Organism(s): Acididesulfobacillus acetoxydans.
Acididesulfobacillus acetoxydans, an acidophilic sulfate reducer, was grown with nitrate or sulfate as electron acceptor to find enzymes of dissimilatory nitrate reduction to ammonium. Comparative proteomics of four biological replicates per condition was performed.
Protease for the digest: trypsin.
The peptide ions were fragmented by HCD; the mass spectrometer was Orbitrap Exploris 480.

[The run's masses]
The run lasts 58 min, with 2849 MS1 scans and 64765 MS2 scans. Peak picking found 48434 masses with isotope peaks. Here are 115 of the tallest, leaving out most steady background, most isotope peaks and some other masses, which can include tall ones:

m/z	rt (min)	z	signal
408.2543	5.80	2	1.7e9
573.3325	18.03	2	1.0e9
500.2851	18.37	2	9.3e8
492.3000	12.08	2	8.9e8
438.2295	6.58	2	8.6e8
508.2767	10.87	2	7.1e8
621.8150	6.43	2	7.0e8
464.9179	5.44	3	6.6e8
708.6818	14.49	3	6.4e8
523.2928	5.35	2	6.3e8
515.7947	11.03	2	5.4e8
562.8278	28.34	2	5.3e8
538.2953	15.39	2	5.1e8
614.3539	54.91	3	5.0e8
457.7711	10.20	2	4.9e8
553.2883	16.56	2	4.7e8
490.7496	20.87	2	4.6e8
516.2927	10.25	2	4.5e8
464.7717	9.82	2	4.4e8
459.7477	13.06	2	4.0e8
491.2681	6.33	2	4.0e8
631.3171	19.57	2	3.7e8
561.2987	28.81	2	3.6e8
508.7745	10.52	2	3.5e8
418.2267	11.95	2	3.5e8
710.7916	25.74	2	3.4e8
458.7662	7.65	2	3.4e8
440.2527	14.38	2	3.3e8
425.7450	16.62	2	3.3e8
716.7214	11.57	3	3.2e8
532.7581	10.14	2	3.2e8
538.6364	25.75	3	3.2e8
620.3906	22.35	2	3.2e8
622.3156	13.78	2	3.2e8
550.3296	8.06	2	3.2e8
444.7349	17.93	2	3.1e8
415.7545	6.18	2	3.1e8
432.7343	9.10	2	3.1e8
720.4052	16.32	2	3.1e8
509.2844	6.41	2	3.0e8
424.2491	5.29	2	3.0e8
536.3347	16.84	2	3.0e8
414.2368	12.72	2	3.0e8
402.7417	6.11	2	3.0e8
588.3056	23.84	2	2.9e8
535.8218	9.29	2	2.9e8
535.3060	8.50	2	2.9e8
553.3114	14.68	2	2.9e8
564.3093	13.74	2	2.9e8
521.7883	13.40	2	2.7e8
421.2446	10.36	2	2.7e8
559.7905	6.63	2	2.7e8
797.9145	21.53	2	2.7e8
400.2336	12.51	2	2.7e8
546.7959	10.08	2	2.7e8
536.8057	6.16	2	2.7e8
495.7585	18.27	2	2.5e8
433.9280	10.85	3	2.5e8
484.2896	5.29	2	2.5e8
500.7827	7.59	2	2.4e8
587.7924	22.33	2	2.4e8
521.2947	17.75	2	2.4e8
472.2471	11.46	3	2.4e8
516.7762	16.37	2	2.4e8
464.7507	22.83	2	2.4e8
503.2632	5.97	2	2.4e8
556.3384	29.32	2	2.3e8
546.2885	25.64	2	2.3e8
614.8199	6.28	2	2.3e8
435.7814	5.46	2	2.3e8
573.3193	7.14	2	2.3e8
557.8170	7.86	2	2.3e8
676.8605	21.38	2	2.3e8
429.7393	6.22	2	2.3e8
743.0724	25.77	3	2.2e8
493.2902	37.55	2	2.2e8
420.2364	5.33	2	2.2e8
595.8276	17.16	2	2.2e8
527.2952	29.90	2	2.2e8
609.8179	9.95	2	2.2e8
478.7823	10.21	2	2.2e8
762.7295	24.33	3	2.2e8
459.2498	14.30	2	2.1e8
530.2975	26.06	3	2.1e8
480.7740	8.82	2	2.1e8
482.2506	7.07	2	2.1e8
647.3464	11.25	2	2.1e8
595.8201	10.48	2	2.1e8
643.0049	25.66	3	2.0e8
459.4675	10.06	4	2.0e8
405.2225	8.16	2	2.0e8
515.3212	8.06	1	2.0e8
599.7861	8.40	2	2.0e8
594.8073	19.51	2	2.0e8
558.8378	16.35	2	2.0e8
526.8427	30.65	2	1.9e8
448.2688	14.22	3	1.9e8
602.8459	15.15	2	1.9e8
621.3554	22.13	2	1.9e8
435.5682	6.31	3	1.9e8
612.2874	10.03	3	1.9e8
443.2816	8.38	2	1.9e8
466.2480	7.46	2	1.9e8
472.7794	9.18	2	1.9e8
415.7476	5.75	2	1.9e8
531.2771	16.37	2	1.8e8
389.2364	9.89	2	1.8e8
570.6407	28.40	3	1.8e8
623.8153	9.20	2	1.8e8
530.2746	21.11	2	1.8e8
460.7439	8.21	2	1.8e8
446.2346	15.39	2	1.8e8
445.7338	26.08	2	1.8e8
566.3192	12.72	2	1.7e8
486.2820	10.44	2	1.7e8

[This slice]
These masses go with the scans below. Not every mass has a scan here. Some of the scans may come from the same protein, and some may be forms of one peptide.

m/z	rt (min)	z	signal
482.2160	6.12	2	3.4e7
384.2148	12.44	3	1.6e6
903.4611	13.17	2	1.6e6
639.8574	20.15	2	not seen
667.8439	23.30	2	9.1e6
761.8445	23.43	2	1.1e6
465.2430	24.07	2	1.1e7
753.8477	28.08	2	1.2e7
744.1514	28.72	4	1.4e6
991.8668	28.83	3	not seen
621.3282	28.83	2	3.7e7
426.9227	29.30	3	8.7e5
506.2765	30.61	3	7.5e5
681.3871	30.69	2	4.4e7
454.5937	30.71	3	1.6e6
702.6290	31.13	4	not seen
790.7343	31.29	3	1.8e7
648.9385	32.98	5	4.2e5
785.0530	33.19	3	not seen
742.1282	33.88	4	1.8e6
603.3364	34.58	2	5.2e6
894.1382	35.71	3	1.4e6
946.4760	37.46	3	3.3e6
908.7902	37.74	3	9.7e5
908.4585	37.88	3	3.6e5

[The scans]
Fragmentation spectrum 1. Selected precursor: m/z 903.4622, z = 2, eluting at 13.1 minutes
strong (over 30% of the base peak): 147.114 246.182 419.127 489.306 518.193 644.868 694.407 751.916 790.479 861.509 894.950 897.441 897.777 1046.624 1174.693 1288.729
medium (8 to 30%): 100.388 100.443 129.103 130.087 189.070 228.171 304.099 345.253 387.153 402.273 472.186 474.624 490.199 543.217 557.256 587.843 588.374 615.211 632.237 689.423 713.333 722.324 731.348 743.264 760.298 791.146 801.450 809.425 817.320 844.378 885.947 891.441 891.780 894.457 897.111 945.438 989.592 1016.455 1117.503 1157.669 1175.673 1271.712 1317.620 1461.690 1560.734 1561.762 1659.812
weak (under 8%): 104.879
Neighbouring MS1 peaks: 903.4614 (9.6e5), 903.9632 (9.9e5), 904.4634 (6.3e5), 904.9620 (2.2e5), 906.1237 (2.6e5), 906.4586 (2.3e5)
What each peak is:
| m/z | ion |
|---|---|
| 129.103 | y(1)-H2O |
| 130.087 | y(1)-NH3 |
| 147.114 | y(1) |
| 189.070 | b(2) |
| 228.171 | y(2)-H2O |
| 246.182 | y(2) |
| 304.099 | b(3) |
| 345.253 | y(3) |
| 402.273 | y(4) |
| 419.127 | b(4) |
| 489.306 | y(5) |
| 490.199 | a(5) |
| 518.193 | b(5) |
| 587.843 | y(12) 2+ |
| 588.374 | y(6) |
| 615.211 | b(6)-NH3 |
| 632.237 | b(6) |
| 644.868 | y(13) 2+ |
| 689.423 | y(7) |
| 694.407 | y(14) 2+ |
| 722.324 | b(15)-H2O 2+ |
| 731.348 | b(15) 2+ |
| 743.264 | b(7)-NH3 |
| 751.916 | y(15) 2+ |
| 760.298 | b(7) |
| 790.479 | y(8) |
| 809.425 | y(16) 2+ |
| 817.320 | b(8) |
| 861.509 | y(9) |
| 894.457 | precursor-H2O 2+ |
| 894.950 | precursor-NH3 2+ |
| 989.592 | y(10) |
| 1016.455 | b(10) |
| 1046.624 | y(11) |
| 1117.503 | b(11) |
| 1157.669 | y(12)-NH3 |
| 1174.693 | y(12) |
| 1271.712 | y(13)-NH3 |
| 1288.729 | y(13) |
| 1317.620 | b(13) |
| 1461.690 | b(15) |
| 1560.734 | b(16) |
| 1659.812 | b(17) |
Best hit: GMDDVNQGKATTVSGVVK (99%)
Source protein: Heme-binding protein A (DEACI_0294, A0A8S0W1P5)

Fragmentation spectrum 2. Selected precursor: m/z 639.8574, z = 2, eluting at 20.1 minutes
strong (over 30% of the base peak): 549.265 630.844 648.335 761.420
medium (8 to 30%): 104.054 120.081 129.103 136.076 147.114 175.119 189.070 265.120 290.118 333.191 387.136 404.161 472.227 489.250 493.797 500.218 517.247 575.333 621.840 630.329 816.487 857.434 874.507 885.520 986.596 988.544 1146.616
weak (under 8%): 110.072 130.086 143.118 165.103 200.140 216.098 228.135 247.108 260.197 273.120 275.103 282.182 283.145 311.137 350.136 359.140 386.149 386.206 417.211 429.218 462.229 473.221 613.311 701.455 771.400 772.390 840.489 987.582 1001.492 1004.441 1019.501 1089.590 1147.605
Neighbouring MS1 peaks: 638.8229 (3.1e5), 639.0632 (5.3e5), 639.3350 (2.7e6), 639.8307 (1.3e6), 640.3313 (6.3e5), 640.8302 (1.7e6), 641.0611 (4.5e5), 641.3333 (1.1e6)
What each peak is:
| m/z | ion |
|---|---|
| 129.103 | y(1)-H2O |
| 130.086 | y(1)-NH3 |
| 136.076 | imm Y |
| 147.114 | y(1) |
| 260.197 | y(2) |
| 265.120 | a(2) |
| 275.103 | b(2)-H2O |
| 350.136 | b(3) |
| 493.797 | y(9) 2+ |
| 575.333 | y(10) 2+ |
| 630.844 | precursor-H2O 2+ |
| 701.455 | y(6) |
| 816.487 | y(7) |
| 986.596 | y(9) |
| 1001.492 | b(9)-H2O |
| 1019.501 | b(9) |
Best hit: EYGIDKEALLK (99%)
Source protein: Heme-binding protein A (DEACI_0294, A0A8S0W1P5)

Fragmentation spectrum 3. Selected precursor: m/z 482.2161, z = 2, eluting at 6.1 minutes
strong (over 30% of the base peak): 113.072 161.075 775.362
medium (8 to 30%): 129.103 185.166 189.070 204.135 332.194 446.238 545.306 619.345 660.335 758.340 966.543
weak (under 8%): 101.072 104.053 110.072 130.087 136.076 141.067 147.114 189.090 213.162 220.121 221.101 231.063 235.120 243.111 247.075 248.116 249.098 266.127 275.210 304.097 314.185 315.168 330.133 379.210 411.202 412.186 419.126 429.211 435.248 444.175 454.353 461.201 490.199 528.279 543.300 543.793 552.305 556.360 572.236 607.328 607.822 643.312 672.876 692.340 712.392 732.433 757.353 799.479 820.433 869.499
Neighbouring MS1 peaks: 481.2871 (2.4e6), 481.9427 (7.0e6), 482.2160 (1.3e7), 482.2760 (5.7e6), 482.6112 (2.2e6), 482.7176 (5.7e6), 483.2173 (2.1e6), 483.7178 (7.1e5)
Compared with scan 1, this peptide measures about 842.49 Da lighter. The peaks in common include that scan's b(2), b(3), b(4) and y(1). Moved by the same mass: scan 1's y(11) to 204.135 (y(2) here), y(12) to 332.194 (y(3) here), y(13) to 446.238 (y(4) here).
What each peak is:
| m/z | ion |
|---|---|
| 101.072 | imm Q |
| 104.053 | imm M |
| 129.103 | y(1)-H2O |
| 130.087 | y(1)-NH3 |
| 147.114 | y(1) |
| 161.075 | a(2) |
| 189.070 | b(2) |
| 204.135 | y(2) |
| 231.063 | int(DD) |
| 243.111 | int(NQ) |
| 247.075 | int(MD) |
| 304.097 | b(3) |
| 314.185 | y(3)-H2O |
| 315.168 | y(3)-NH3 |
| 330.133 | int(DDV) |
| 332.194 | y(3) |
| 419.126 | b(4) |
| 429.211 | y(4)-NH3 |
| 444.175 | int(DDVN) |
| 446.238 | y(4) |
| 528.279 | y(5)-NH3 |
| 545.306 | y(5) |
| 643.312 | y(6)-NH3 |
| 660.335 | y(6) |
| 757.353 | y(7)-H2O |
| 758.340 | y(7)-NH3 |
| 775.362 | y(7) |
Best hit: GMDDVNQGK (99%)
Source protein: Heme-binding protein A (DEACI_0294, A0A8S0W1P5)
Probably mixed in: VLQHPHISAGEKK/3 at m/z 481.94, with b(2) 213.162, y(2) 275.210, y(6) 619.345, b(6) 712.392, y(7) 732.433, y(9) 966.543

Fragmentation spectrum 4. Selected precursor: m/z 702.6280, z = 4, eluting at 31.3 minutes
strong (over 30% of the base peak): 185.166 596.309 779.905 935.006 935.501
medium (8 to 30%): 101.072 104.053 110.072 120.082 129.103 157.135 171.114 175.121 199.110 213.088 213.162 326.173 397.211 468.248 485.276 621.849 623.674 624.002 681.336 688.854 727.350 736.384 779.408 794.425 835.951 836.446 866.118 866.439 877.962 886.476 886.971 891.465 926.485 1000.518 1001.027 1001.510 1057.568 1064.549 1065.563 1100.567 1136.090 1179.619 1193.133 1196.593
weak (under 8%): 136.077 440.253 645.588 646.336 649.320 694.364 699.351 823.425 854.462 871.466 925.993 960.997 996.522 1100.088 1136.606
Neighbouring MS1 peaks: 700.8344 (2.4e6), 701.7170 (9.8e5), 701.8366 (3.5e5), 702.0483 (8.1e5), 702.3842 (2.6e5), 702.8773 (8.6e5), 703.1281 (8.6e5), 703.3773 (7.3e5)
What each peak is:
| m/z | ion |
|---|---|
| 101.072 | imm Q |
| 104.053 | imm M |
| 120.082 | imm F |
| 129.103 | y(1)-H2O |
| 136.077 | imm Y |
| 185.166 | a(2) |
| 213.162 | b(2) |
| 326.173 | int(IPD) |
| 397.211 | int(PDLA) |
| 468.248 | int(PDLAA) |
| 596.309 | int(PDLAAQ) |
| 621.849 | y(10) 2+ |
| 623.674 | y(16) 3+ |
| 779.408 | y(13) 2+ |
| 779.905 | y(13) 2+ 13C |
| 835.951 | y(14) 2+ |
| 836.446 | y(14) 2+ 13C |
| 877.962 | y(15)-NH3 2+ |
| 886.476 | y(15) 2+ |
| 886.971 | y(15) 2+ 13C |
| 925.993 | y(16)-H2O 2+ |
| 926.485 | b(18) 2+ |
| 935.006 | y(16) 2+ |
| 935.501 | y(16) 2+ 13C |
| 1000.518 | y(17) 2+ |
| 1001.027 | y(17) 2+ 13C |
| 1057.568 | y(8) |
| 1064.549 | y(18) 2+ |
| 1196.593 | b(22) 2+ |
Best hit: VIPDLAAQMPTISNNGKTYTFELRK (90%)
Source protein: Heme-binding protein A (DEACI_0294, A0A8S0W1P5)

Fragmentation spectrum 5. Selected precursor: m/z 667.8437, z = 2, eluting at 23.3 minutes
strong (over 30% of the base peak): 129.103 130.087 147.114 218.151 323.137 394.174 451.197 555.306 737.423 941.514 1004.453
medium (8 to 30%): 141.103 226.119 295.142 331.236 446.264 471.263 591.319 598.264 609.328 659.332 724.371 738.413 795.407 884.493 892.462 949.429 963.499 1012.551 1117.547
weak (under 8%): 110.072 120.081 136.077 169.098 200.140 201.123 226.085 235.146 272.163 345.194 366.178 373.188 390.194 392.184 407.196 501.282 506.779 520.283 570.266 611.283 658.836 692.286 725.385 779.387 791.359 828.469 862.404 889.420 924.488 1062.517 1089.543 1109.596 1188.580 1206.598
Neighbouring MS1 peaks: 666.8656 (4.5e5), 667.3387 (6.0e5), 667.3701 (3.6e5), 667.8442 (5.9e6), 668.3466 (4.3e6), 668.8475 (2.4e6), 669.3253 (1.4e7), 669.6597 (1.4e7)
What each peak is:
| m/z | ion |
|---|---|
| 120.081 | imm F |
| 129.103 | y(1)-H2O |
| 130.087 | y(1)-NH3 |
| 136.077 | imm Y |
| 141.103 | int(PA-CO) |
| 147.114 | y(1) |
| 169.098 | int(PA) |
| 200.140 | y(2)-H2O |
| 201.123 | y(2)-NH3 |
| 218.151 | y(2) |
| 226.085 | b(2) |
| 226.119 | int(PAG) |
| 295.142 | a(3) |
| 323.137 | b(3) |
| 331.236 | y(3) |
| 366.178 | a(4) |
| 373.188 | int(PAGF) |
| 392.184 | int(YDL) |
| 394.174 | b(4) |
| 407.196 | int(KYD) |
| 446.264 | y(4) |
| 451.197 | b(5) |
| 471.263 | y(8) 2+ |
| 501.282 | int(PAGFK) |
| 506.779 | y(9) 2+ |
| 520.283 | int(KYDL) |
| 555.306 | y(10) 2+ |
| 591.319 | y(5)-H2O |
| 598.264 | b(6) |
| 609.328 | y(5) |
| 658.836 | precursor-H2O 2+ |
| 659.332 | precursor-NH3 2+ |
| 737.423 | y(6) |
| 884.493 | y(7) |
| 889.420 | b(8) |
| 924.488 | y(8)-NH3 |
| 941.514 | y(8) |
| 1004.453 | b(9) |
| 1012.551 | y(9) |
| 1089.543 | a(10) |
| 1109.596 | y(10) |
| 1117.547 | b(10) |
| 1188.580 | b(11) |
Best hit: [-17.0265]-QNPAGFKYDLAK (99%)
Source protein: Heme-binding protein A (DEACI_0294, A0A8S0W1P5)
Probably mixed in: SALLSAVTDDEGR/2 at m/z 667.34, with b(3) 272.163, y(6) 692.286, y(7) 791.359, y(9) 949.429, y(10) 1062.517

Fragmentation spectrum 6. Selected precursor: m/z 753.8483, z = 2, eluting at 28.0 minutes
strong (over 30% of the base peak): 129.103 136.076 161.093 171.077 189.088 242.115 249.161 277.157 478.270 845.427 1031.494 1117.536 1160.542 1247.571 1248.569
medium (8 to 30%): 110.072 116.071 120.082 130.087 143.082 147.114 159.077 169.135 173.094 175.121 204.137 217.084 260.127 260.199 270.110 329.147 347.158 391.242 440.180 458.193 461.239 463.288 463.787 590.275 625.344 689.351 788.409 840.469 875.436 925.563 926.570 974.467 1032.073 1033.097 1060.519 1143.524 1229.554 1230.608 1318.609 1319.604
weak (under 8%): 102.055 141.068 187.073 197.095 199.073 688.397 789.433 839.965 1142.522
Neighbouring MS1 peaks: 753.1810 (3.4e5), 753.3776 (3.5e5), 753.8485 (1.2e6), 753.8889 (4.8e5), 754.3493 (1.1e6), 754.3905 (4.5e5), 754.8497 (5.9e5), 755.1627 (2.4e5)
What each peak is:
| m/z | ion |
|---|---|
| 102.055 | imm E |
| 120.082 | imm F |
| 129.103 | y(1)-H2O |
| 130.087 | y(1)-NH3 |
| 136.076 | imm Y |
| 141.068 | int(AS-H2O) |
| 147.114 | y(1) |
| 159.077 | int(AS) |
| 161.093 | a(2) |
| 171.077 | b(2)-H2O |
| 173.094 | int(TA) |
| 187.073 | int(EG) |
| 189.088 | b(2) |
| 199.073 | int(SE-H2O) |
| 217.084 | int(SE) |
| 242.115 | b(3)-H2O |
| 260.127 | b(3) |
| 260.199 | y(2) |
| 329.147 | b(4)-H2O |
| 347.158 | b(4) |
| 391.242 | y(3) |
| 458.193 | b(5)-H2O |
| 478.270 | y(4) |
| 625.344 | y(5) |
| 788.409 | y(6) |
| 845.427 | y(7) |
| 974.467 | y(8) |
| 1031.494 | y(9) |
| 1142.522 | y(10)-H2O |
| 1143.524 | y(10)-NH3 |
| 1160.542 | y(10) |
| 1229.554 | y(11)-H2O |
| 1247.571 | y(11) |
| 1248.569 | y(11) 13C |
| 1318.609 | y(12) |
| 1319.604 | y(12) 13C |
Best hit: STASEGEGYFSMIK (99%)
Source protein: Heme-binding protein A (DEACI_0294, A0A8S0W1P5)
Probably mixed in: LYIGGQWVEGAEGK/2 at m/z 753.89, with y(2) 204.137, b(2) 277.157, y(5) 461.239, y(7) 689.351, y(8) 875.436, y(10) 1060.519, y(11) 1117.536

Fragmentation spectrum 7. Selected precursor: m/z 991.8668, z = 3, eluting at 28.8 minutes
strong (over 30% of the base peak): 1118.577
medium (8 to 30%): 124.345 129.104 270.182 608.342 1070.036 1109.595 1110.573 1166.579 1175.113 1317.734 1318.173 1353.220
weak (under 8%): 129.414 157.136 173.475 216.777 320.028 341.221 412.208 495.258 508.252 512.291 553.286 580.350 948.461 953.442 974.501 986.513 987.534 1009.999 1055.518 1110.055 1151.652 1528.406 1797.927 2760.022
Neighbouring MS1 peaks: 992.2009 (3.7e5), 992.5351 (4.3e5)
What each peak is:
| m/z | ion |
|---|---|
| 129.104 | a(2) |
| 270.182 | b(3) |
| 341.221 | b(4) |
| 495.258 | b(6)-NH3 |
| 512.291 | b(6) |
| 608.342 | b(7)-NH3 |
| 1070.036 | y(19) 2+ |
| 1109.595 | y(10) |
| 1110.055 | b(22)-H2O 2+ |
| 1110.573 | b(22)-NH3 2+ |
| 1118.577 | y(20) 2+ |
| 1166.579 | y(21)-NH3 2+ |
| 1175.113 | y(21) 2+ |
Best hit: GVIANGILPPNMPGYKQNPAGFKYDLAK (90%)
Source protein: Heme-binding protein A (DEACI_0294, A0A8S0W1P5)

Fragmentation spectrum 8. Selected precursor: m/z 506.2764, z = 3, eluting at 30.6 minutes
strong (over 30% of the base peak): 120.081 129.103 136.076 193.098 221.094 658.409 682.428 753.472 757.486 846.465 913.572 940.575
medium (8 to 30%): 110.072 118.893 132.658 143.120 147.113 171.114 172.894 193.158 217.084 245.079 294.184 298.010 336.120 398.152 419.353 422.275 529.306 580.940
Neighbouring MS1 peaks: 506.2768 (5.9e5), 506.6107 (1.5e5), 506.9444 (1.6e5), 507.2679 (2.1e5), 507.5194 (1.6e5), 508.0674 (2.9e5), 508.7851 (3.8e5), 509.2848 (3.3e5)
What each peak is:
| m/z | ion |
|---|---|
| 120.081 | imm F |
| 129.103 | y(1)-H2O |
| 136.076 | imm Y |
| 143.120 | a(2) |
| 147.113 | y(1) |
| 171.114 | b(2) |
| 294.184 | y(2) |
| 336.120 | int(GYD) |
| 422.275 | y(3) |
| 682.428 | y(5) |
| 753.472 | y(6) |
Best hit: LGYDESVAFLKFK (99%)
Source protein: Heme-binding protein A (DEACI_0294, A0A8S0W1P5)

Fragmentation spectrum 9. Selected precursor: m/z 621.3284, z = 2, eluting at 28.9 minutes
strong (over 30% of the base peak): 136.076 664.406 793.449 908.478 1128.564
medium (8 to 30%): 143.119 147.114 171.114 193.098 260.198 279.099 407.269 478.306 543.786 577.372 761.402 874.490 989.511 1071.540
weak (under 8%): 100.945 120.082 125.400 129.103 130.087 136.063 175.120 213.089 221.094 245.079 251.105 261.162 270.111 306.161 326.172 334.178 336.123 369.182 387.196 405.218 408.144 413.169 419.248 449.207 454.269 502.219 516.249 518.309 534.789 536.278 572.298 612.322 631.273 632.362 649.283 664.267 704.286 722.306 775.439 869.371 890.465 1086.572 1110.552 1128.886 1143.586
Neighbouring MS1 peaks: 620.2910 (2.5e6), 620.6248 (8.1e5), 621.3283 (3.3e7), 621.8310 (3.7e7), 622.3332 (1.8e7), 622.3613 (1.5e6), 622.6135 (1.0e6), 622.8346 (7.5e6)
Against scan 8, this peptide measures about 275.17 Da lighter. The peaks in common include scan 8's b(2) and y(1). Moved by the same mass: that scan's y(5) to 407.269 (y(3) here), y(6) to 478.306 (y(4) here).
What each peak is:
| m/z | ion |
|---|---|
| 120.082 | imm F |
| 129.103 | y(1)-H2O |
| 130.087 | y(1)-NH3 |
| 136.076 | imm Y |
| 143.119 | a(2) |
| 147.114 | y(1) |
| 171.114 | b(2) |
| 193.098 | int(GY-CO) |
| 221.094 | int(GY) |
| 245.079 | int(DE) |
| 251.105 | int(YD-CO) |
| 260.198 | y(2) |
| 261.162 | int(FL) |
| 279.099 | int(YD) |
| 334.178 | b(3) |
| 336.123 | int(GYD) |
| 405.218 | int(SVAF) |
| 407.269 | y(3) |
| 408.144 | int(YDE) |
| 449.207 | b(4) |
| 478.306 | y(4) |
| 536.278 | y(9) 2+ |
| 577.372 | y(5) |
| 612.322 | precursor-H2O 2+ |
| 664.406 | y(6) |
| 775.439 | y(7)-H2O |
| 793.449 | y(7) |
| 890.465 | y(8)-H2O |
| 908.478 | y(8) |
| 1071.540 | y(9) |
| 1110.552 | y(10)-H2O |
| 1128.564 | y(10) |
Best hit: LGYDESVAFLK (99%)
Source protein: Heme-binding protein A (DEACI_0294, A0A8S0W1P5)
Probably mixed in: VGPDLENVIMR/2 at m/z 621.83, with y(1) 175.120, y(2) 306.161, b(4) 369.182, y(3) 419.248, y(5) 632.362, y(6) 761.402, y(7) 874.490, y(8) 989.511, y(9) 1086.572, y(10) 1143.586

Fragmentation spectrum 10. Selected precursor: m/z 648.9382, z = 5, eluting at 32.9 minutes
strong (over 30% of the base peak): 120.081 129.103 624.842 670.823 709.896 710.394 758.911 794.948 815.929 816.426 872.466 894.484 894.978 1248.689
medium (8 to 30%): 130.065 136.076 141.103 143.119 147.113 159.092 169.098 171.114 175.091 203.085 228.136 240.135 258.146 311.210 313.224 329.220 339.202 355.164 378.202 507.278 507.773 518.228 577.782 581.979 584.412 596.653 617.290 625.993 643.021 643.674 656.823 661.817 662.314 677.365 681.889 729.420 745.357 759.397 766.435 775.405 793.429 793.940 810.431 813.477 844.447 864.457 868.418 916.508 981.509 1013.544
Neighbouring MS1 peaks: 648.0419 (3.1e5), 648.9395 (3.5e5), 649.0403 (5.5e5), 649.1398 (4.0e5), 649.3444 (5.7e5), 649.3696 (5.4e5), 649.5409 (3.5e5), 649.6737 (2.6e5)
What each peak is:
| m/z | ion |
|---|---|
| 120.081 | imm F |
| 129.103 | y(1)-H2O |
| 136.076 | imm Y |
| 147.113 | y(1) |
| 159.092 | imm W |
| 240.135 | int(PAA) |
| 355.164 | int(PAAD) |
| 518.228 | int(PAADY) |
| 577.782 | b(9) 2+ |
| 584.412 | y(5) |
| 596.653 | y(16) 3+ |
| 661.817 | b(10)-H2O 2+ |
| 662.314 | b(10)-NH3 2+ |
| 670.823 | b(10) 2+ |
| 775.405 | b(6) |
| 810.431 | y(14) 2+ |
| 813.477 | y(7) |
| 894.484 | y(16) 2+ |
| 894.978 | y(16) 2+ 13C |
Best hit: FKNKEQDYTWIPAADYVQVMNDPVLKK (90%)
Source protein: Heme-binding protein A (DEACI_0294, A0A8S0W1P5)

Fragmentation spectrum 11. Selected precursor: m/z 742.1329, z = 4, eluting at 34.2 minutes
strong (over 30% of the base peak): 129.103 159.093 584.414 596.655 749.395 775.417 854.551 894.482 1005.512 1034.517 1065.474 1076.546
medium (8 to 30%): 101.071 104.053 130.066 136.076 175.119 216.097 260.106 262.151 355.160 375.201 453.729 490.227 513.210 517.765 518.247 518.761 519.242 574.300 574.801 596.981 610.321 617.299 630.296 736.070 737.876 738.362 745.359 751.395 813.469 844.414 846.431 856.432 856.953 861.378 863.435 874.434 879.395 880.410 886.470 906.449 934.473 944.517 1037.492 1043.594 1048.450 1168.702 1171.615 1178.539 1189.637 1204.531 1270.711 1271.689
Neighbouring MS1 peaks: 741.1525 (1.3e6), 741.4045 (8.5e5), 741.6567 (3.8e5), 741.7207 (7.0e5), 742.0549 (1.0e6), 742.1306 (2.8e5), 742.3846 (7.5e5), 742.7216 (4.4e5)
Relative to scan 10, the neutral mass is about 275.15 Da lighter. Shared peaks include scan 10's y(5), y(7), y(16) 2+ and y(16) 3+.
What each peak is:
| m/z | ion |
|---|---|
| 101.071 | imm Q |
| 104.053 | imm M |
| 129.103 | y(1)-H2O |
| 136.076 | imm Y |
| 159.093 | imm W |
| 355.160 | b(3)-NH3 |
| 584.414 | y(5) |
| 596.655 | y(16) 3+ |
| 737.876 | precursor-NH3 4+ |
| 813.469 | y(7) |
| 861.378 | b(7)-H2O |
| 879.395 | b(7) |
| 894.482 | y(16) 2+ |
| 944.517 | y(8) |
| 1043.594 | y(9) |
| 1048.450 | b(8)-NH3 |
| 1065.474 | b(8) |
| 1178.539 | b(9) |
| 1270.711 | y(11) |
Best hit: NKEQDYTWIPAADYVQVMNDPVLKK (90%)
Source protein: Heme-binding protein A (DEACI_0294, A0A8S0W1P5)
Probably mixed in: SFVRDVAMQIAAANPQYVSR/3 at m/z 741.72, with y(1) 175.119, y(2) 262.151, y(6) 749.395, b(7) 775.417, y(7) 863.435, b(8) 906.449, y(8) 934.473, y(9) 1005.512, b(9) 1034.517, y(10) 1076.546, y(11) 1189.637

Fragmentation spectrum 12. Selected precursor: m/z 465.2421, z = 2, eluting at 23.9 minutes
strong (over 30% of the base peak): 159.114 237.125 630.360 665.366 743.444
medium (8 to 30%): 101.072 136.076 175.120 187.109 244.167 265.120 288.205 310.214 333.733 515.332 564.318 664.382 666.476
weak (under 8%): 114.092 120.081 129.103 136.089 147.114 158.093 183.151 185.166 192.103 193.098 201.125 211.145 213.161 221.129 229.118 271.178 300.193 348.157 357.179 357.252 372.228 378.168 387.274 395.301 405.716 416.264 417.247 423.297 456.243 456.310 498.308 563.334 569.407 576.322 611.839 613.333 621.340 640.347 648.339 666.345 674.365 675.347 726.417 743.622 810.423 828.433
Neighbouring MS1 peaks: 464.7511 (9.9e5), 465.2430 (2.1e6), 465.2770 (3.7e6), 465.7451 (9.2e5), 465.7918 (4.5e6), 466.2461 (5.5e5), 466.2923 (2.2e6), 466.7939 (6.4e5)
What each peak is:
| m/z | ion |
|---|---|
| 120.081 | imm F |
| 136.076 | imm Y |
| 158.093 | y(1)-NH3 |
| 175.120 | y(1) |
| 237.125 | a(2) |
| 265.120 | b(2) |
| 271.178 | y(2)-NH3 |
| 288.205 | y(2) |
| 348.157 | b(3)-H2O |
| 378.168 | int(TFE) |
| 405.716 | y(6)-H2O 2+ |
| 417.247 | y(3) |
| 564.318 | y(4) |
| 648.339 | y(5)-NH3 |
| 665.366 | y(5) |
| 810.423 | y(6)-H2O |
| 828.433 | y(6) |
Best hit: TYTFELR (99%)
Source protein: Heme-binding protein A (DEACI_0294, A0A8S0W1P5)
Probably mixed in: SVLDQVIR/2 at m/z 465.28, with b(2) 187.109, b(3) 300.193, y(3) 387.274, y(4) 515.332, y(5) 630.360, y(6) 743.444

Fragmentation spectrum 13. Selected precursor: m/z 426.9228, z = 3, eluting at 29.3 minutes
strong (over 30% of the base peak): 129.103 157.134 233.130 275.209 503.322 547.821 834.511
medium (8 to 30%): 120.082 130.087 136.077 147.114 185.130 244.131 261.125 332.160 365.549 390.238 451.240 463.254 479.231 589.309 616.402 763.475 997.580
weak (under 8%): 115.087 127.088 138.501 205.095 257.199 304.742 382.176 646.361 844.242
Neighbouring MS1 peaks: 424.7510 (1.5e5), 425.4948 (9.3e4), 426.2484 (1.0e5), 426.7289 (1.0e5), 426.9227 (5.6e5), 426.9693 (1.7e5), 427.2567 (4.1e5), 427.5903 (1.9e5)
What each peak is:
| m/z | ion |
|---|---|
| 120.082 | imm F |
| 129.103 | y(1)-H2O |
| 130.087 | y(1)-NH3 |
| 136.077 | imm Y |
| 147.114 | y(1) |
| 157.134 | a(2) |
| 185.130 | b(2) |
| 233.130 | int(PY-CO) |
| 244.131 | int(DK) |
| 257.199 | y(2)-H2O |
| 261.125 | int(PY) |
| 275.209 | y(2) |
| 332.160 | int(PYA) |
| 365.549 | y(9) 3+ |
| 382.176 | int(YAF) |
| 390.238 | y(3) |
| 479.231 | int(PYAF) |
| 503.322 | y(4) |
| 547.821 | y(9) 2+ |
| 616.402 | y(5) |
| 763.475 | y(6) |
| 834.511 | y(7) |
| 997.580 | y(8) |
Best hit: ALPYAFILDKK (99%)
Source protein: Heme-binding protein A (DEACI_0294, A0A8S0W1P5)

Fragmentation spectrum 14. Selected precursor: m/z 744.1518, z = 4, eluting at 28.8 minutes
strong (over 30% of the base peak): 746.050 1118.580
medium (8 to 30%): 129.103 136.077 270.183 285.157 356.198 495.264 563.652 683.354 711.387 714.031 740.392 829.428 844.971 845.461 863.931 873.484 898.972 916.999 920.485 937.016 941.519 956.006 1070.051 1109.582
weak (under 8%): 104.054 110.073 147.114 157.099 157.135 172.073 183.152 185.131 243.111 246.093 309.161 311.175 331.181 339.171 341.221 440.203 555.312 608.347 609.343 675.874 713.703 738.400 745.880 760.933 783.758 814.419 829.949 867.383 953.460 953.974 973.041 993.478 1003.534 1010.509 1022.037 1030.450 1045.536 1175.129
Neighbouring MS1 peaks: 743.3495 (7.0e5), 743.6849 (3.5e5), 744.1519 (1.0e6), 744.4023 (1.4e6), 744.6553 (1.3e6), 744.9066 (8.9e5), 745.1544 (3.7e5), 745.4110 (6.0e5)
Same neutral mass as scan 7, in a different charge state and at about the same time. The peaks in common include that scan's b(3), b(4), y(19) 2+, y(20) 2+ and y(21) 2+.
What each peak is:
| m/z | ion |
|---|---|
| 104.054 | imm M |
| 129.103 | a(2) |
| 136.077 | imm Y |
| 147.114 | y(1) |
| 157.099 | b(2) |
| 157.135 | int(IA-CO) |
| 172.073 | int(NG) |
| 185.131 | int(IA) |
| 243.111 | int(QN) |
| 246.093 | int(NM) |
| 270.183 | b(3) |
| 285.157 | int(NGI) |
| 309.161 | int(PPN) |
| 341.221 | b(4) |
| 356.198 | int(IANG) |
| 440.203 | int(PPNM) |
| 495.264 | b(6)-NH3 |
| 555.312 | y(10) 2+ |
| 608.347 | b(7)-NH3 |
| 713.703 | y(19) 3+ |
| 714.031 | y(19) 3+ 13C |
| 746.050 | y(20) 3+ |
| 783.758 | y(21) 3+ |
| 898.972 | y(16) 2+ |
| 941.519 | y(8) |
| 1045.536 | b(21) 2+ |
| 1070.051 | y(19) 2+ |
| 1109.582 | y(20)-H2O 2+ |
| 1118.580 | y(20) 2+ |
| 1175.129 | y(21) 2+ |
Best hit: GVIANGILPPNMPGYKQNPAGFKYDLAK (90%)
Source protein: Heme-binding protein A (DEACI_0294, A0A8S0W1P5)

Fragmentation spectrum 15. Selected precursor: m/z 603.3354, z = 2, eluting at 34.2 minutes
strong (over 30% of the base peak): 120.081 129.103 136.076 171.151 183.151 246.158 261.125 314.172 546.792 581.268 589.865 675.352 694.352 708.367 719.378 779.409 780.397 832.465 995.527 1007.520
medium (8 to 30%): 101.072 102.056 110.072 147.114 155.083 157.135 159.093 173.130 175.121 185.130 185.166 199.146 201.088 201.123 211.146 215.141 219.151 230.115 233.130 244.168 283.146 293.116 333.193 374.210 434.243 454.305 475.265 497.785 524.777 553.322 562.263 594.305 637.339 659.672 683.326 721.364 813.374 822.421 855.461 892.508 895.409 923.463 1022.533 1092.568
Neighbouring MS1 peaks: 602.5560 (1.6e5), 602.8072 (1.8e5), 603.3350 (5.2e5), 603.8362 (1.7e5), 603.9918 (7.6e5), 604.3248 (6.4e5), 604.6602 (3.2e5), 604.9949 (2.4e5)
What each peak is:
| m/z | ion |
|---|---|
| 129.103 | y(1)-H2O |
| 136.076 | imm Y |
| 147.114 | y(1) |
| 159.093 | imm W |
| 183.151 | a(2) |
| 211.146 | b(2) |
| 333.193 | y(2) |
| 374.210 | b(3) |
| 434.243 | y(3) |
| 546.792 | y(9) 2+ |
| 719.378 | y(6) |
| 832.465 | y(7) |
| 855.461 | b(8)-H2O |
| 995.527 | y(8) |
Best hit: LPYLDGITWK (99%)
Source protein: Heme-binding protein A (DEACI_0294, A0A8S0W1P5)
Probably mixed in: IASGAQFIVTQLGYDAR/3 at m/z 603.99, with y(1) 175.121, b(2) 185.130, y(2) 246.158, y(5) 581.268, b(7) 675.352, y(6) 694.352, y(7) 822.421, y(8) 923.463, y(9) 1022.533

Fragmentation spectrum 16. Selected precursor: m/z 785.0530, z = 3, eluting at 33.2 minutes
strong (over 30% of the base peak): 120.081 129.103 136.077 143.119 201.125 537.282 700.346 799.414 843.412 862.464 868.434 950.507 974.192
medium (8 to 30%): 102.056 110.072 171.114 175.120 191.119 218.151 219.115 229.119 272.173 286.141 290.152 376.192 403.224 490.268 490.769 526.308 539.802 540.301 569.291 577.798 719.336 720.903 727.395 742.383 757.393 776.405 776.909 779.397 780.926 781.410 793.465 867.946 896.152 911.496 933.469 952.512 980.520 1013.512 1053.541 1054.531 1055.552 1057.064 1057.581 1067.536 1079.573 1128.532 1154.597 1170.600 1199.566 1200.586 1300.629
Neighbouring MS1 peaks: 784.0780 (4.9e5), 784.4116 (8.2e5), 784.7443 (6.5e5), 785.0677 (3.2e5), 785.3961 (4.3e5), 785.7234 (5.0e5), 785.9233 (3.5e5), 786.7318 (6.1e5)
What each peak is:
| m/z | ion |
|---|---|
| 120.081 | imm F |
| 136.077 | imm Y |
| 143.119 | a(2) |
| 171.114 | b(2) |
| 175.120 | y(1) |
| 537.282 | y(4) |
| 569.291 | b(11)-NH3 2+ |
| 577.798 | b(11) 2+ |
| 700.346 | y(5) |
| 719.336 | b(14)-H2O 2+ |
| 781.410 | y(6)-H2O |
| 799.414 | y(6) |
| 843.412 | b(8) |
| 1013.512 | y(8) |
| 1053.541 | b(10) |
| 1128.532 | y(9) |
| 1154.597 | b(11) |
| 1199.566 | y(10) |
| 1300.629 | y(11) |
Best hit: GIKFQN[-17.0265]GDPLTADDVVYTFNR (25%); else GIKFQ[-17.0265]NGDPLTADDVVYTFNR (15%); else none of these (60%)
The fragments leave the site open.
Source protein: Heme-binding protein A (DEACI_0294, A0A8S0W1P5), if the peptide is right

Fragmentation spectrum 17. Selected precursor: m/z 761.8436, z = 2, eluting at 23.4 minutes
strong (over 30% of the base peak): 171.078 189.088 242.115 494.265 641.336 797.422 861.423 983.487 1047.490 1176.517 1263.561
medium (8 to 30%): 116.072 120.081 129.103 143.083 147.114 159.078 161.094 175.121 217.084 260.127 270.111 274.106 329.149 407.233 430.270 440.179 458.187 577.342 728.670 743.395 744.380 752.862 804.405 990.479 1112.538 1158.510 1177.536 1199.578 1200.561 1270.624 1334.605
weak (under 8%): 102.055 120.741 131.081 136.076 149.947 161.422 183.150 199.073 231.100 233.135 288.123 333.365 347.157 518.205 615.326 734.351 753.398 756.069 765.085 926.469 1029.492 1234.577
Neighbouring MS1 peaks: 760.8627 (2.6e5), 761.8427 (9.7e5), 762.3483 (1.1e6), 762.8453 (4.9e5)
Against scan 6, this peptide measures about 15.99 Da heavier. The peaks in common include scan 6's b(2), b(3), b(4) and y(1). Moved by the same mass: that scan's y(3) to 407.233, y(4) to 494.265, y(5) to 641.336, y(6) to 804.405, y(7) to 861.423.
What each peak is:
| m/z | ion |
|---|---|
| 102.055 | imm E |
| 120.081 | imm F |
| 129.103 | y(1)-H2O |
| 131.081 | int(AS-CO) |
| 136.076 | imm Y |
| 147.114 | y(1) |
| 159.078 | int(AS) |
| 161.094 | a(2) |
| 171.078 | b(2)-H2O |
| 189.088 | b(2) |
| 199.073 | int(SE-H2O) |
| 217.084 | int(SE) |
| 242.115 | b(3)-H2O |
| 260.127 | b(3) |
| 270.111 | int(ASE-H2O) |
| 274.106 | int(SEG) |
| 288.123 | int(ASE) |
| 329.149 | b(4)-H2O |
| 347.157 | b(4) |
| 407.233 | y(3) |
| 430.270 | y(4)-CH4SO |
| 458.187 | b(5)-H2O |
| 494.265 | y(4) |
| 577.342 | y(5)-CH4SO |
| 641.336 | y(5) |
| 797.422 | y(7)-CH4SO |
| 804.405 | y(6) |
| 861.423 | y(7) |
| 926.469 | y(8)-CH4SO |
| 983.487 | y(9)-CH4SO |
| 990.479 | y(8) |
| 1029.492 | y(9)-H2O |
| 1047.490 | y(9) |
| 1112.538 | y(10)-CH4SO |
| 1158.510 | y(10)-H2O |
| 1176.517 | y(10) |
| 1263.561 | y(11) |
| 1334.605 | y(12) |
Best hit: STASEGEGYFSM[+15.9949]IK (99%)
Source protein: Heme-binding protein A (DEACI_0294, A0A8S0W1P5)

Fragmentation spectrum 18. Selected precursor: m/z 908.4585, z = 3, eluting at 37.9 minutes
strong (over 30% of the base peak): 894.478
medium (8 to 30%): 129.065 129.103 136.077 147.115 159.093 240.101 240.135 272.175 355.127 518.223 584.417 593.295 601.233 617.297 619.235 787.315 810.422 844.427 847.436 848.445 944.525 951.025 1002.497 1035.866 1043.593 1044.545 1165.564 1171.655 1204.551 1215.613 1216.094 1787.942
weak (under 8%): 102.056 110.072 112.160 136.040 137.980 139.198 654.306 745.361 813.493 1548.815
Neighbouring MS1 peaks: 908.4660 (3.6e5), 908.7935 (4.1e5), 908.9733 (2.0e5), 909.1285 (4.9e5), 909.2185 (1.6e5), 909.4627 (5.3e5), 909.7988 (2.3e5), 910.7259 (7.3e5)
Against scan 11, this peptide measures about 242.15 Da lighter. Shared peaks include scan 11's y(5), y(8), y(9) and y(16) 2+.
What each peak is:
| m/z | ion |
|---|---|
| 102.056 | a(1) |
| 129.103 | y(1)-H2O |
| 136.077 | imm Y |
| 147.115 | y(1) |
| 159.093 | imm W |
| 240.101 | b(2)-H2O |
| 240.135 | int(PAA) |
| 355.127 | b(3)-H2O |
| 518.223 | int(PAADY) |
| 584.417 | y(5) |
| 617.297 | int(PAADYV) |
| 619.235 | b(5)-H2O |
| 810.422 | y(14) 2+ |
| 813.493 | y(7) |
| 894.478 | y(16) 2+ |
| 944.525 | y(8) |
| 951.025 | y(17) 2+ |
| 1043.593 | y(9) |
| 1171.655 | y(10) |
| 1548.815 | y(13) |
| 1787.942 | y(16) |
Best hit: EQDYTWIPAADYVQVMNDPVLKK (90%)
Source protein: Heme-binding protein A (DEACI_0294, A0A8S0W1P5)

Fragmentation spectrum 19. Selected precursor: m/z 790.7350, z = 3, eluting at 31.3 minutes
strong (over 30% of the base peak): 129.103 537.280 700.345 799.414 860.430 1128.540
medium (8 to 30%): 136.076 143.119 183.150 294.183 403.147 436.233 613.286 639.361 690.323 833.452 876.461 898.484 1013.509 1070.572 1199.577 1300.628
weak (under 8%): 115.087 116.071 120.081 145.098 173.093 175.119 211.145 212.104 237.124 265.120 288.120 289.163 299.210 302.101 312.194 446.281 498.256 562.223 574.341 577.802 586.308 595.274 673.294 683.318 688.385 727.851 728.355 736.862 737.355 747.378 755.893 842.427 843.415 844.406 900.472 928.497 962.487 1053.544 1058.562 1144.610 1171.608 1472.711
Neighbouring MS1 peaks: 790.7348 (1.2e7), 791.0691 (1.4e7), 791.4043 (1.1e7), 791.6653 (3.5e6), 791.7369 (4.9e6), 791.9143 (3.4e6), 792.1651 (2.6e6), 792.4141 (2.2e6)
What each peak is:
| m/z | ion |
|---|---|
| 120.081 | imm F |
| 136.076 | imm Y |
| 143.119 | a(2) |
| 145.098 | int(TA-CO) |
| 173.093 | int(TA) |
| 175.119 | y(1) |
| 183.150 | int(PL-CO) |
| 211.145 | int(PL) |
| 237.124 | int(YT-CO) |
| 265.120 | int(YT) |
| 288.120 | int(TAD) |
| 289.163 | y(2) |
| 294.183 | int(PLT-H2O) |
| 299.210 | b(3) |
| 302.101 | int(ADD) |
| 312.194 | int(PLT) |
| 403.147 | int(TADD) |
| 436.233 | y(3) |
| 446.281 | b(4) |
| 498.256 | y(8)-H2O 2+ |
| 537.280 | y(4) |
| 574.341 | b(5) |
| 577.802 | b(11)-NH3 2+ |
| 586.308 | b(11) 2+ |
| 613.286 | int(PLTADD) |
| 683.318 | y(5)-NH3 |
| 688.385 | b(6) |
| 700.345 | y(5) |
| 727.851 | b(14)-H2O 2+ |
| 728.355 | b(14)-NH3 2+ |
| 736.862 | b(14) 2+ |
| 747.378 | y(13)-NH3 2+ |
| 755.893 | y(13) 2+ |
| 799.414 | y(6) |
| 842.427 | b(8)-H2O |
| 843.415 | b(8)-NH3 |
| 860.430 | b(8) |
| 898.484 | y(7) |
| 1013.509 | y(8) |
| 1053.544 | b(10)-NH3 |
| 1070.572 | b(10) |
| 1128.540 | y(9) |
| 1171.608 | b(11) |
| 1199.577 | y(10) |
| 1300.628 | y(11) |
| 1472.711 | b(14) |
Best hit: GIKFQNGDPLTADDVVYTFNR (99%)
Source protein: Heme-binding protein A (DEACI_0294, A0A8S0W1P5)

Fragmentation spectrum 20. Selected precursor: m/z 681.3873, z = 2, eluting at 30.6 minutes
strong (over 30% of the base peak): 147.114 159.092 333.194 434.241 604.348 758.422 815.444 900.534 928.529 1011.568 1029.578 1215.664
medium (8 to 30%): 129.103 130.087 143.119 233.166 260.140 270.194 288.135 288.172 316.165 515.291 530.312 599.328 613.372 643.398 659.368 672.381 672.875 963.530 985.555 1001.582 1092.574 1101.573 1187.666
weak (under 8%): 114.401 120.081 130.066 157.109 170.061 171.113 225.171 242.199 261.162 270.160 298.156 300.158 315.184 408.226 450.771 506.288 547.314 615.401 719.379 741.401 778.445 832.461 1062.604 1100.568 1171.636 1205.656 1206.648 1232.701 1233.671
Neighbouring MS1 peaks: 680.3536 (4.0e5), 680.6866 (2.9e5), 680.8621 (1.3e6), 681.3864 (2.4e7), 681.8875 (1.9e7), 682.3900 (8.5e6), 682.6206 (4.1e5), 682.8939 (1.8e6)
Against scan 15, the neutral mass is about 156.10 Da heavier. Recurring here: scan 15's y(1), y(2), y(3), y(6) and y(7). Moved by the same mass: that scan's b(3) to 530.312 (b(4) here).
What each peak is:
| m/z | ion |
|---|---|
| 129.103 | y(1)-H2O |
| 130.087 | y(1)-NH3 |
| 147.114 | y(1) |
| 159.092 | imm W |
| 242.199 | a(2) |
| 260.140 | int(TW-CO) |
| 270.194 | b(2) |
| 288.135 | int(TW) |
| 315.184 | y(2)-H2O |
| 316.165 | y(2)-NH3 |
| 333.194 | y(2) |
| 408.226 | b(7) 2+ |
| 434.241 | y(3) |
| 506.288 | b(9)-H2O 2+ |
| 515.291 | b(9) 2+ |
| 530.312 | b(4) |
| 599.328 | b(10)-H2O 2+ |
| 604.348 | y(5) |
| 615.401 | a(5) |
| 643.398 | b(5) |
| 672.381 | precursor-H2O 2+ |
| 672.875 | precursor-NH3 2+ |
| 719.379 | y(6) |
| 741.401 | b(6)-NH3 |
| 758.422 | b(6) |
| 815.444 | b(7) |
| 832.461 | y(7) |
| 900.534 | a(8) |
| 928.529 | b(8) |
| 1001.582 | a(9) |
| 1011.568 | b(9)-H2O |
| 1029.578 | b(9) |
| 1092.574 | y(9) |
| 1187.666 | a(10) |
| 1205.656 | y(10) |
| 1215.664 | b(10) |
Best hit: RLPYLDGITWK (99%)
Source protein: Heme-binding protein A (DEACI_0294, A0A8S0W1P5)
Probably mixed in: GIEVGQVFNLGTK/2 at m/z 681.38, with b(2) 171.113, b(3) 300.158, y(7) 778.445, y(9) 963.530, y(10) 1062.604

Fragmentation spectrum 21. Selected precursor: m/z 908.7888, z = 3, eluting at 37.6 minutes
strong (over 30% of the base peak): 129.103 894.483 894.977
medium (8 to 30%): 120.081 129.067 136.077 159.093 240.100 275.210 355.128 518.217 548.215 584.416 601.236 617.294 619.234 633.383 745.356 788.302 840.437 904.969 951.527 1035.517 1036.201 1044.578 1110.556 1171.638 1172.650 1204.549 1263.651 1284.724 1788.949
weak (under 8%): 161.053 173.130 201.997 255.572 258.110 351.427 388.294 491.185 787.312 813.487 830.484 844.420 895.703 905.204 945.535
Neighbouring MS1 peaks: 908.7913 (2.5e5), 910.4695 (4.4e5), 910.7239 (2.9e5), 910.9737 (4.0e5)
What each peak is:
| m/z | ion |
|---|---|
| 129.103 | y(1)-H2O |
| 136.077 | imm Y |
| 159.093 | imm W |
| 240.100 | b(2)-H2O |
| 258.110 | b(2) |
| 275.210 | y(2) |
| 355.128 | b(3)-H2O |
| 388.294 | y(3) |
| 584.416 | y(5) |
| 617.294 | int(PAADYV) |
| 619.234 | b(5)-H2O |
| 894.977 | y(16) 2+ |
| 951.527 | y(17) 2+ |
| 1044.578 | y(9) |
| 1172.650 | y(10) |
| 1788.949 | y(16) |
Best hit: EQDYTWIPAADYVQVMN[+0.9840]DPVLKK (25%); else EQDYTWIPAADYVQ[+0.9840]VMNDPVLKK (20%); else none of these (55%)
The fragments leave the site open.
Source protein: Heme-binding protein A (DEACI_0294, A0A8S0W1P5), if the peptide is right

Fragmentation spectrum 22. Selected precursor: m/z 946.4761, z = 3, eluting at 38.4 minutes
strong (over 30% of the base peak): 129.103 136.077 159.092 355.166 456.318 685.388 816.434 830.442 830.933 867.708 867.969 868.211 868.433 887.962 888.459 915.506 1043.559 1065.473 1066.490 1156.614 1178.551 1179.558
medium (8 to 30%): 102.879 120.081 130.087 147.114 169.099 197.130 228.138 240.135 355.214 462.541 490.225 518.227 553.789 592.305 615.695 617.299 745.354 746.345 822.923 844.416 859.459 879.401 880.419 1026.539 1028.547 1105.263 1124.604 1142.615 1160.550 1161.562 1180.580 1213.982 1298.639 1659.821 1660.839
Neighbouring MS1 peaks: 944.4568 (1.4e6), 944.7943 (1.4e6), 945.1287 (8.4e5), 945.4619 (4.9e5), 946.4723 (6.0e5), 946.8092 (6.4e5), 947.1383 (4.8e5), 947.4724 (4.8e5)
Relative to scan 11, this peptide measures about 128.10 Da lighter. Recurring here: scan 11's b(7), b(8) and b(9). Moved by the same mass: scan 11's y(5) to 456.318 (y(4) here), y(7) to 685.388 (y(6) here), y(8) to 816.434 (y(7) here), y(9) to 915.506 (y(8) here), y(11) to 1142.615 (y(10) here).
What each peak is:
| m/z | ion |
|---|---|
| 129.103 | y(1)-H2O |
| 130.087 | y(1)-NH3 |
| 136.077 | imm Y |
| 147.114 | y(1) |
| 159.092 | imm W |
| 240.135 | int(PAA) |
| 355.166 | b(3)-NH3 |
| 456.318 | y(4) |
| 518.227 | int(PAADY) |
| 617.299 | int(PAADYV) |
| 685.388 | y(6) |
| 816.434 | y(7) |
| 879.401 | b(7) |
| 915.506 | y(8) |
| 1026.539 | y(9)-NH3 |
| 1043.559 | y(9) |
| 1065.473 | b(8) |
| 1124.604 | y(10)-H2O |
| 1142.615 | y(10) |
| 1160.550 | b(9)-H2O |
| 1161.562 | b(9)-H2O 13C |
| 1178.551 | b(9) |
| 1179.558 | b(9) 13C |
| 1659.821 | y(15) |
Best hit: NKEQDYTWIPAADYVQVMNDPVLK (90%)
Source protein: Heme-binding protein A (DEACI_0294, A0A8S0W1P5)

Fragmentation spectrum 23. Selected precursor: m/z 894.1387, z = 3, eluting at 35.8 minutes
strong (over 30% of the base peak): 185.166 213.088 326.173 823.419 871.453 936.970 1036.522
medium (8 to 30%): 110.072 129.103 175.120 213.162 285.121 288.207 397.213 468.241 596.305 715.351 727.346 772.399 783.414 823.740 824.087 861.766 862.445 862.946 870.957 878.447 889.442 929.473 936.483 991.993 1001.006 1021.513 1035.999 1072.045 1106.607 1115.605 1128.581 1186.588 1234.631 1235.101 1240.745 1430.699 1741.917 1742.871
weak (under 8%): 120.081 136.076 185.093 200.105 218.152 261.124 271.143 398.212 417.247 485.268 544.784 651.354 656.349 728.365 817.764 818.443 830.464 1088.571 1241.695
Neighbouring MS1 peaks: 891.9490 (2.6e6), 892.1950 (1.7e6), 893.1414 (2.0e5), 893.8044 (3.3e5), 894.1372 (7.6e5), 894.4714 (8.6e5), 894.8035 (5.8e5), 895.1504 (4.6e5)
Against scan 4, this peptide measures about 127.09 Da lighter. The peaks in common include scan 4's b(2). Moved by the same mass, divided by the ion's charge: that scan's y(14) 2+ to 772.399 (y(13) 2+ here), y(16) 2+ to 871.453 (y(15) 2+ here), y(17) 2+ to 936.970 (y(16) 2+ here), y(18) 2+ to 1001.006 (y(17) 2+ here).
What each peak is:
| m/z | ion |
|---|---|
| 120.081 | imm F |
| 136.076 | imm Y |
| 175.120 | y(1) |
| 185.093 | int(PD-CO) |
| 185.166 | a(2) |
| 200.105 | int(AQ) |
| 213.088 | int(PD) |
| 213.162 | b(2) |
| 271.143 | int(AAQ) |
| 288.207 | y(2) |
| 326.173 | int(IPD) |
| 397.213 | int(PDLA) |
| 417.247 | y(3) |
| 772.399 | y(13) 2+ |
| 823.419 | y(22) 3+ |
| 862.445 | y(15)-H2O 2+ |
| 862.946 | y(15)-NH3 2+ |
| 871.453 | y(15) 2+ |
| 929.473 | y(7) |
| 936.970 | y(16) 2+ |
| 991.993 | y(17)-H2O 2+ |
| 1001.006 | y(17) 2+ |
| 1036.522 | y(18) 2+ |
| 1072.045 | y(19) 2+ |
| 1128.581 | y(20) 2+ |
| 1234.631 | y(22) 2+ |
| 1430.699 | y(12) |
| 1741.917 | y(15) |
Best hit: VIPDLAAQMPTISNN[+0.9840]GKTYTFELR (75%); else VIPDLAAQMPTISN[+0.9840]NGKTYTFELR (15%)
The fragments leave the site open.
Source protein: Heme-binding protein A (DEACI_0294, A0A8S0W1P5)

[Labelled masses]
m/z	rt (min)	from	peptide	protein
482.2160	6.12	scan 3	GMDDVNQGK	Heme-binding protein A (A0A8S0W1P5)
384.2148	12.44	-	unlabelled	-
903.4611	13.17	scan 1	GMDDVNQGKATTVSGVVK	Heme-binding protein A (A0A8S0W1P5)
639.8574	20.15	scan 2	EYGIDKEALLK	Heme-binding protein A (A0A8S0W1P5)
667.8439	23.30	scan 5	[-17.0265]-QNPAGFKYDLAK	Heme-binding protein A (A0A8S0W1P5)
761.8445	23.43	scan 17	STASEGEGYFSM[+15.9949]IK	Heme-binding protein A (A0A8S0W1P5)
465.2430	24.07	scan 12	TYTFELR	Heme-binding protein A (A0A8S0W1P5)
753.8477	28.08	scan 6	STASEGEGYFSMIK	Heme-binding protein A (A0A8S0W1P5)
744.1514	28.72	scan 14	GVIANGILPPNMPGYKQNPAGFKYDLAK	Heme-binding protein A (A0A8S0W1P5)
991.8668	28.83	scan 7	GVIANGILPPNMPGYKQNPAGFKYDLAK	Heme-binding protein A (A0A8S0W1P5)
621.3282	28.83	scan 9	LGYDESVAFLK	Heme-binding protein A (A0A8S0W1P5)
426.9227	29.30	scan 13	ALPYAFILDKK	Heme-binding protein A (A0A8S0W1P5)
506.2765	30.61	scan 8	LGYDESVAFLKFK	Heme-binding protein A (A0A8S0W1P5)
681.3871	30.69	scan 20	RLPYLDGITWK	Heme-binding protein A (A0A8S0W1P5)
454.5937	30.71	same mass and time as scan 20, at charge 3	RLPYLDGITWK	Heme-binding protein A (A0A8S0W1P5)
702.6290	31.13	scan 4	VIPDLAAQMPTISNNGKTYTFELRK	Heme-binding protein A (A0A8S0W1P5)
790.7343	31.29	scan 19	GIKFQNGDPLTADDVVYTFNR	Heme-binding protein A (A0A8S0W1P5)
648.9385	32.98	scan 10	FKNKEQDYTWIPAADYVQVMNDPVLKK	Heme-binding protein A (A0A8S0W1P5)
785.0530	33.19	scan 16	GIKFQN[-17.0265]GDPLTADDVVYTFNR (only a guess)	Heme-binding protein A (A0A8S0W1P5), if the peptide is right
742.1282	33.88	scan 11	NKEQDYTWIPAADYVQVMNDPVLKK	Heme-binding protein A (A0A8S0W1P5)
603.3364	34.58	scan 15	LPYLDGITWK	Heme-binding protein A (A0A8S0W1P5)
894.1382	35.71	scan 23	VIPDLAAQMPTISNN[+0.9840]GKTYTFELR (site uncertain)	Heme-binding protein A (A0A8S0W1P5)
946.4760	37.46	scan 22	NKEQDYTWIPAADYVQVMNDPVLK	Heme-binding protein A (A0A8S0W1P5)
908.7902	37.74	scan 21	EQDYTWIPAADYVQVMN[+0.9840]DPVLKK (only a guess)	Heme-binding protein A (A0A8S0W1P5), if the peptide is right
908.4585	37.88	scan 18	EQDYTWIPAADYVQVMNDPVLKK	Heme-binding protein A (A0A8S0W1P5)

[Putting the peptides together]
- Scans 1, 2, 3, 4, 5, 6, 7, 8, 9, 10, 11, 12, 13, 14, 15, 17, 18, 19, 20, 22 and 23: 19 peptides of Heme-binding protein A (DEACI_0294, A0A8S0W1P5). These scans cover residues 106-151, 156-187, 209-219, 268-316, 348-358 and 364-391 of its 574 residues. Scans 16 and 21 may belong here too.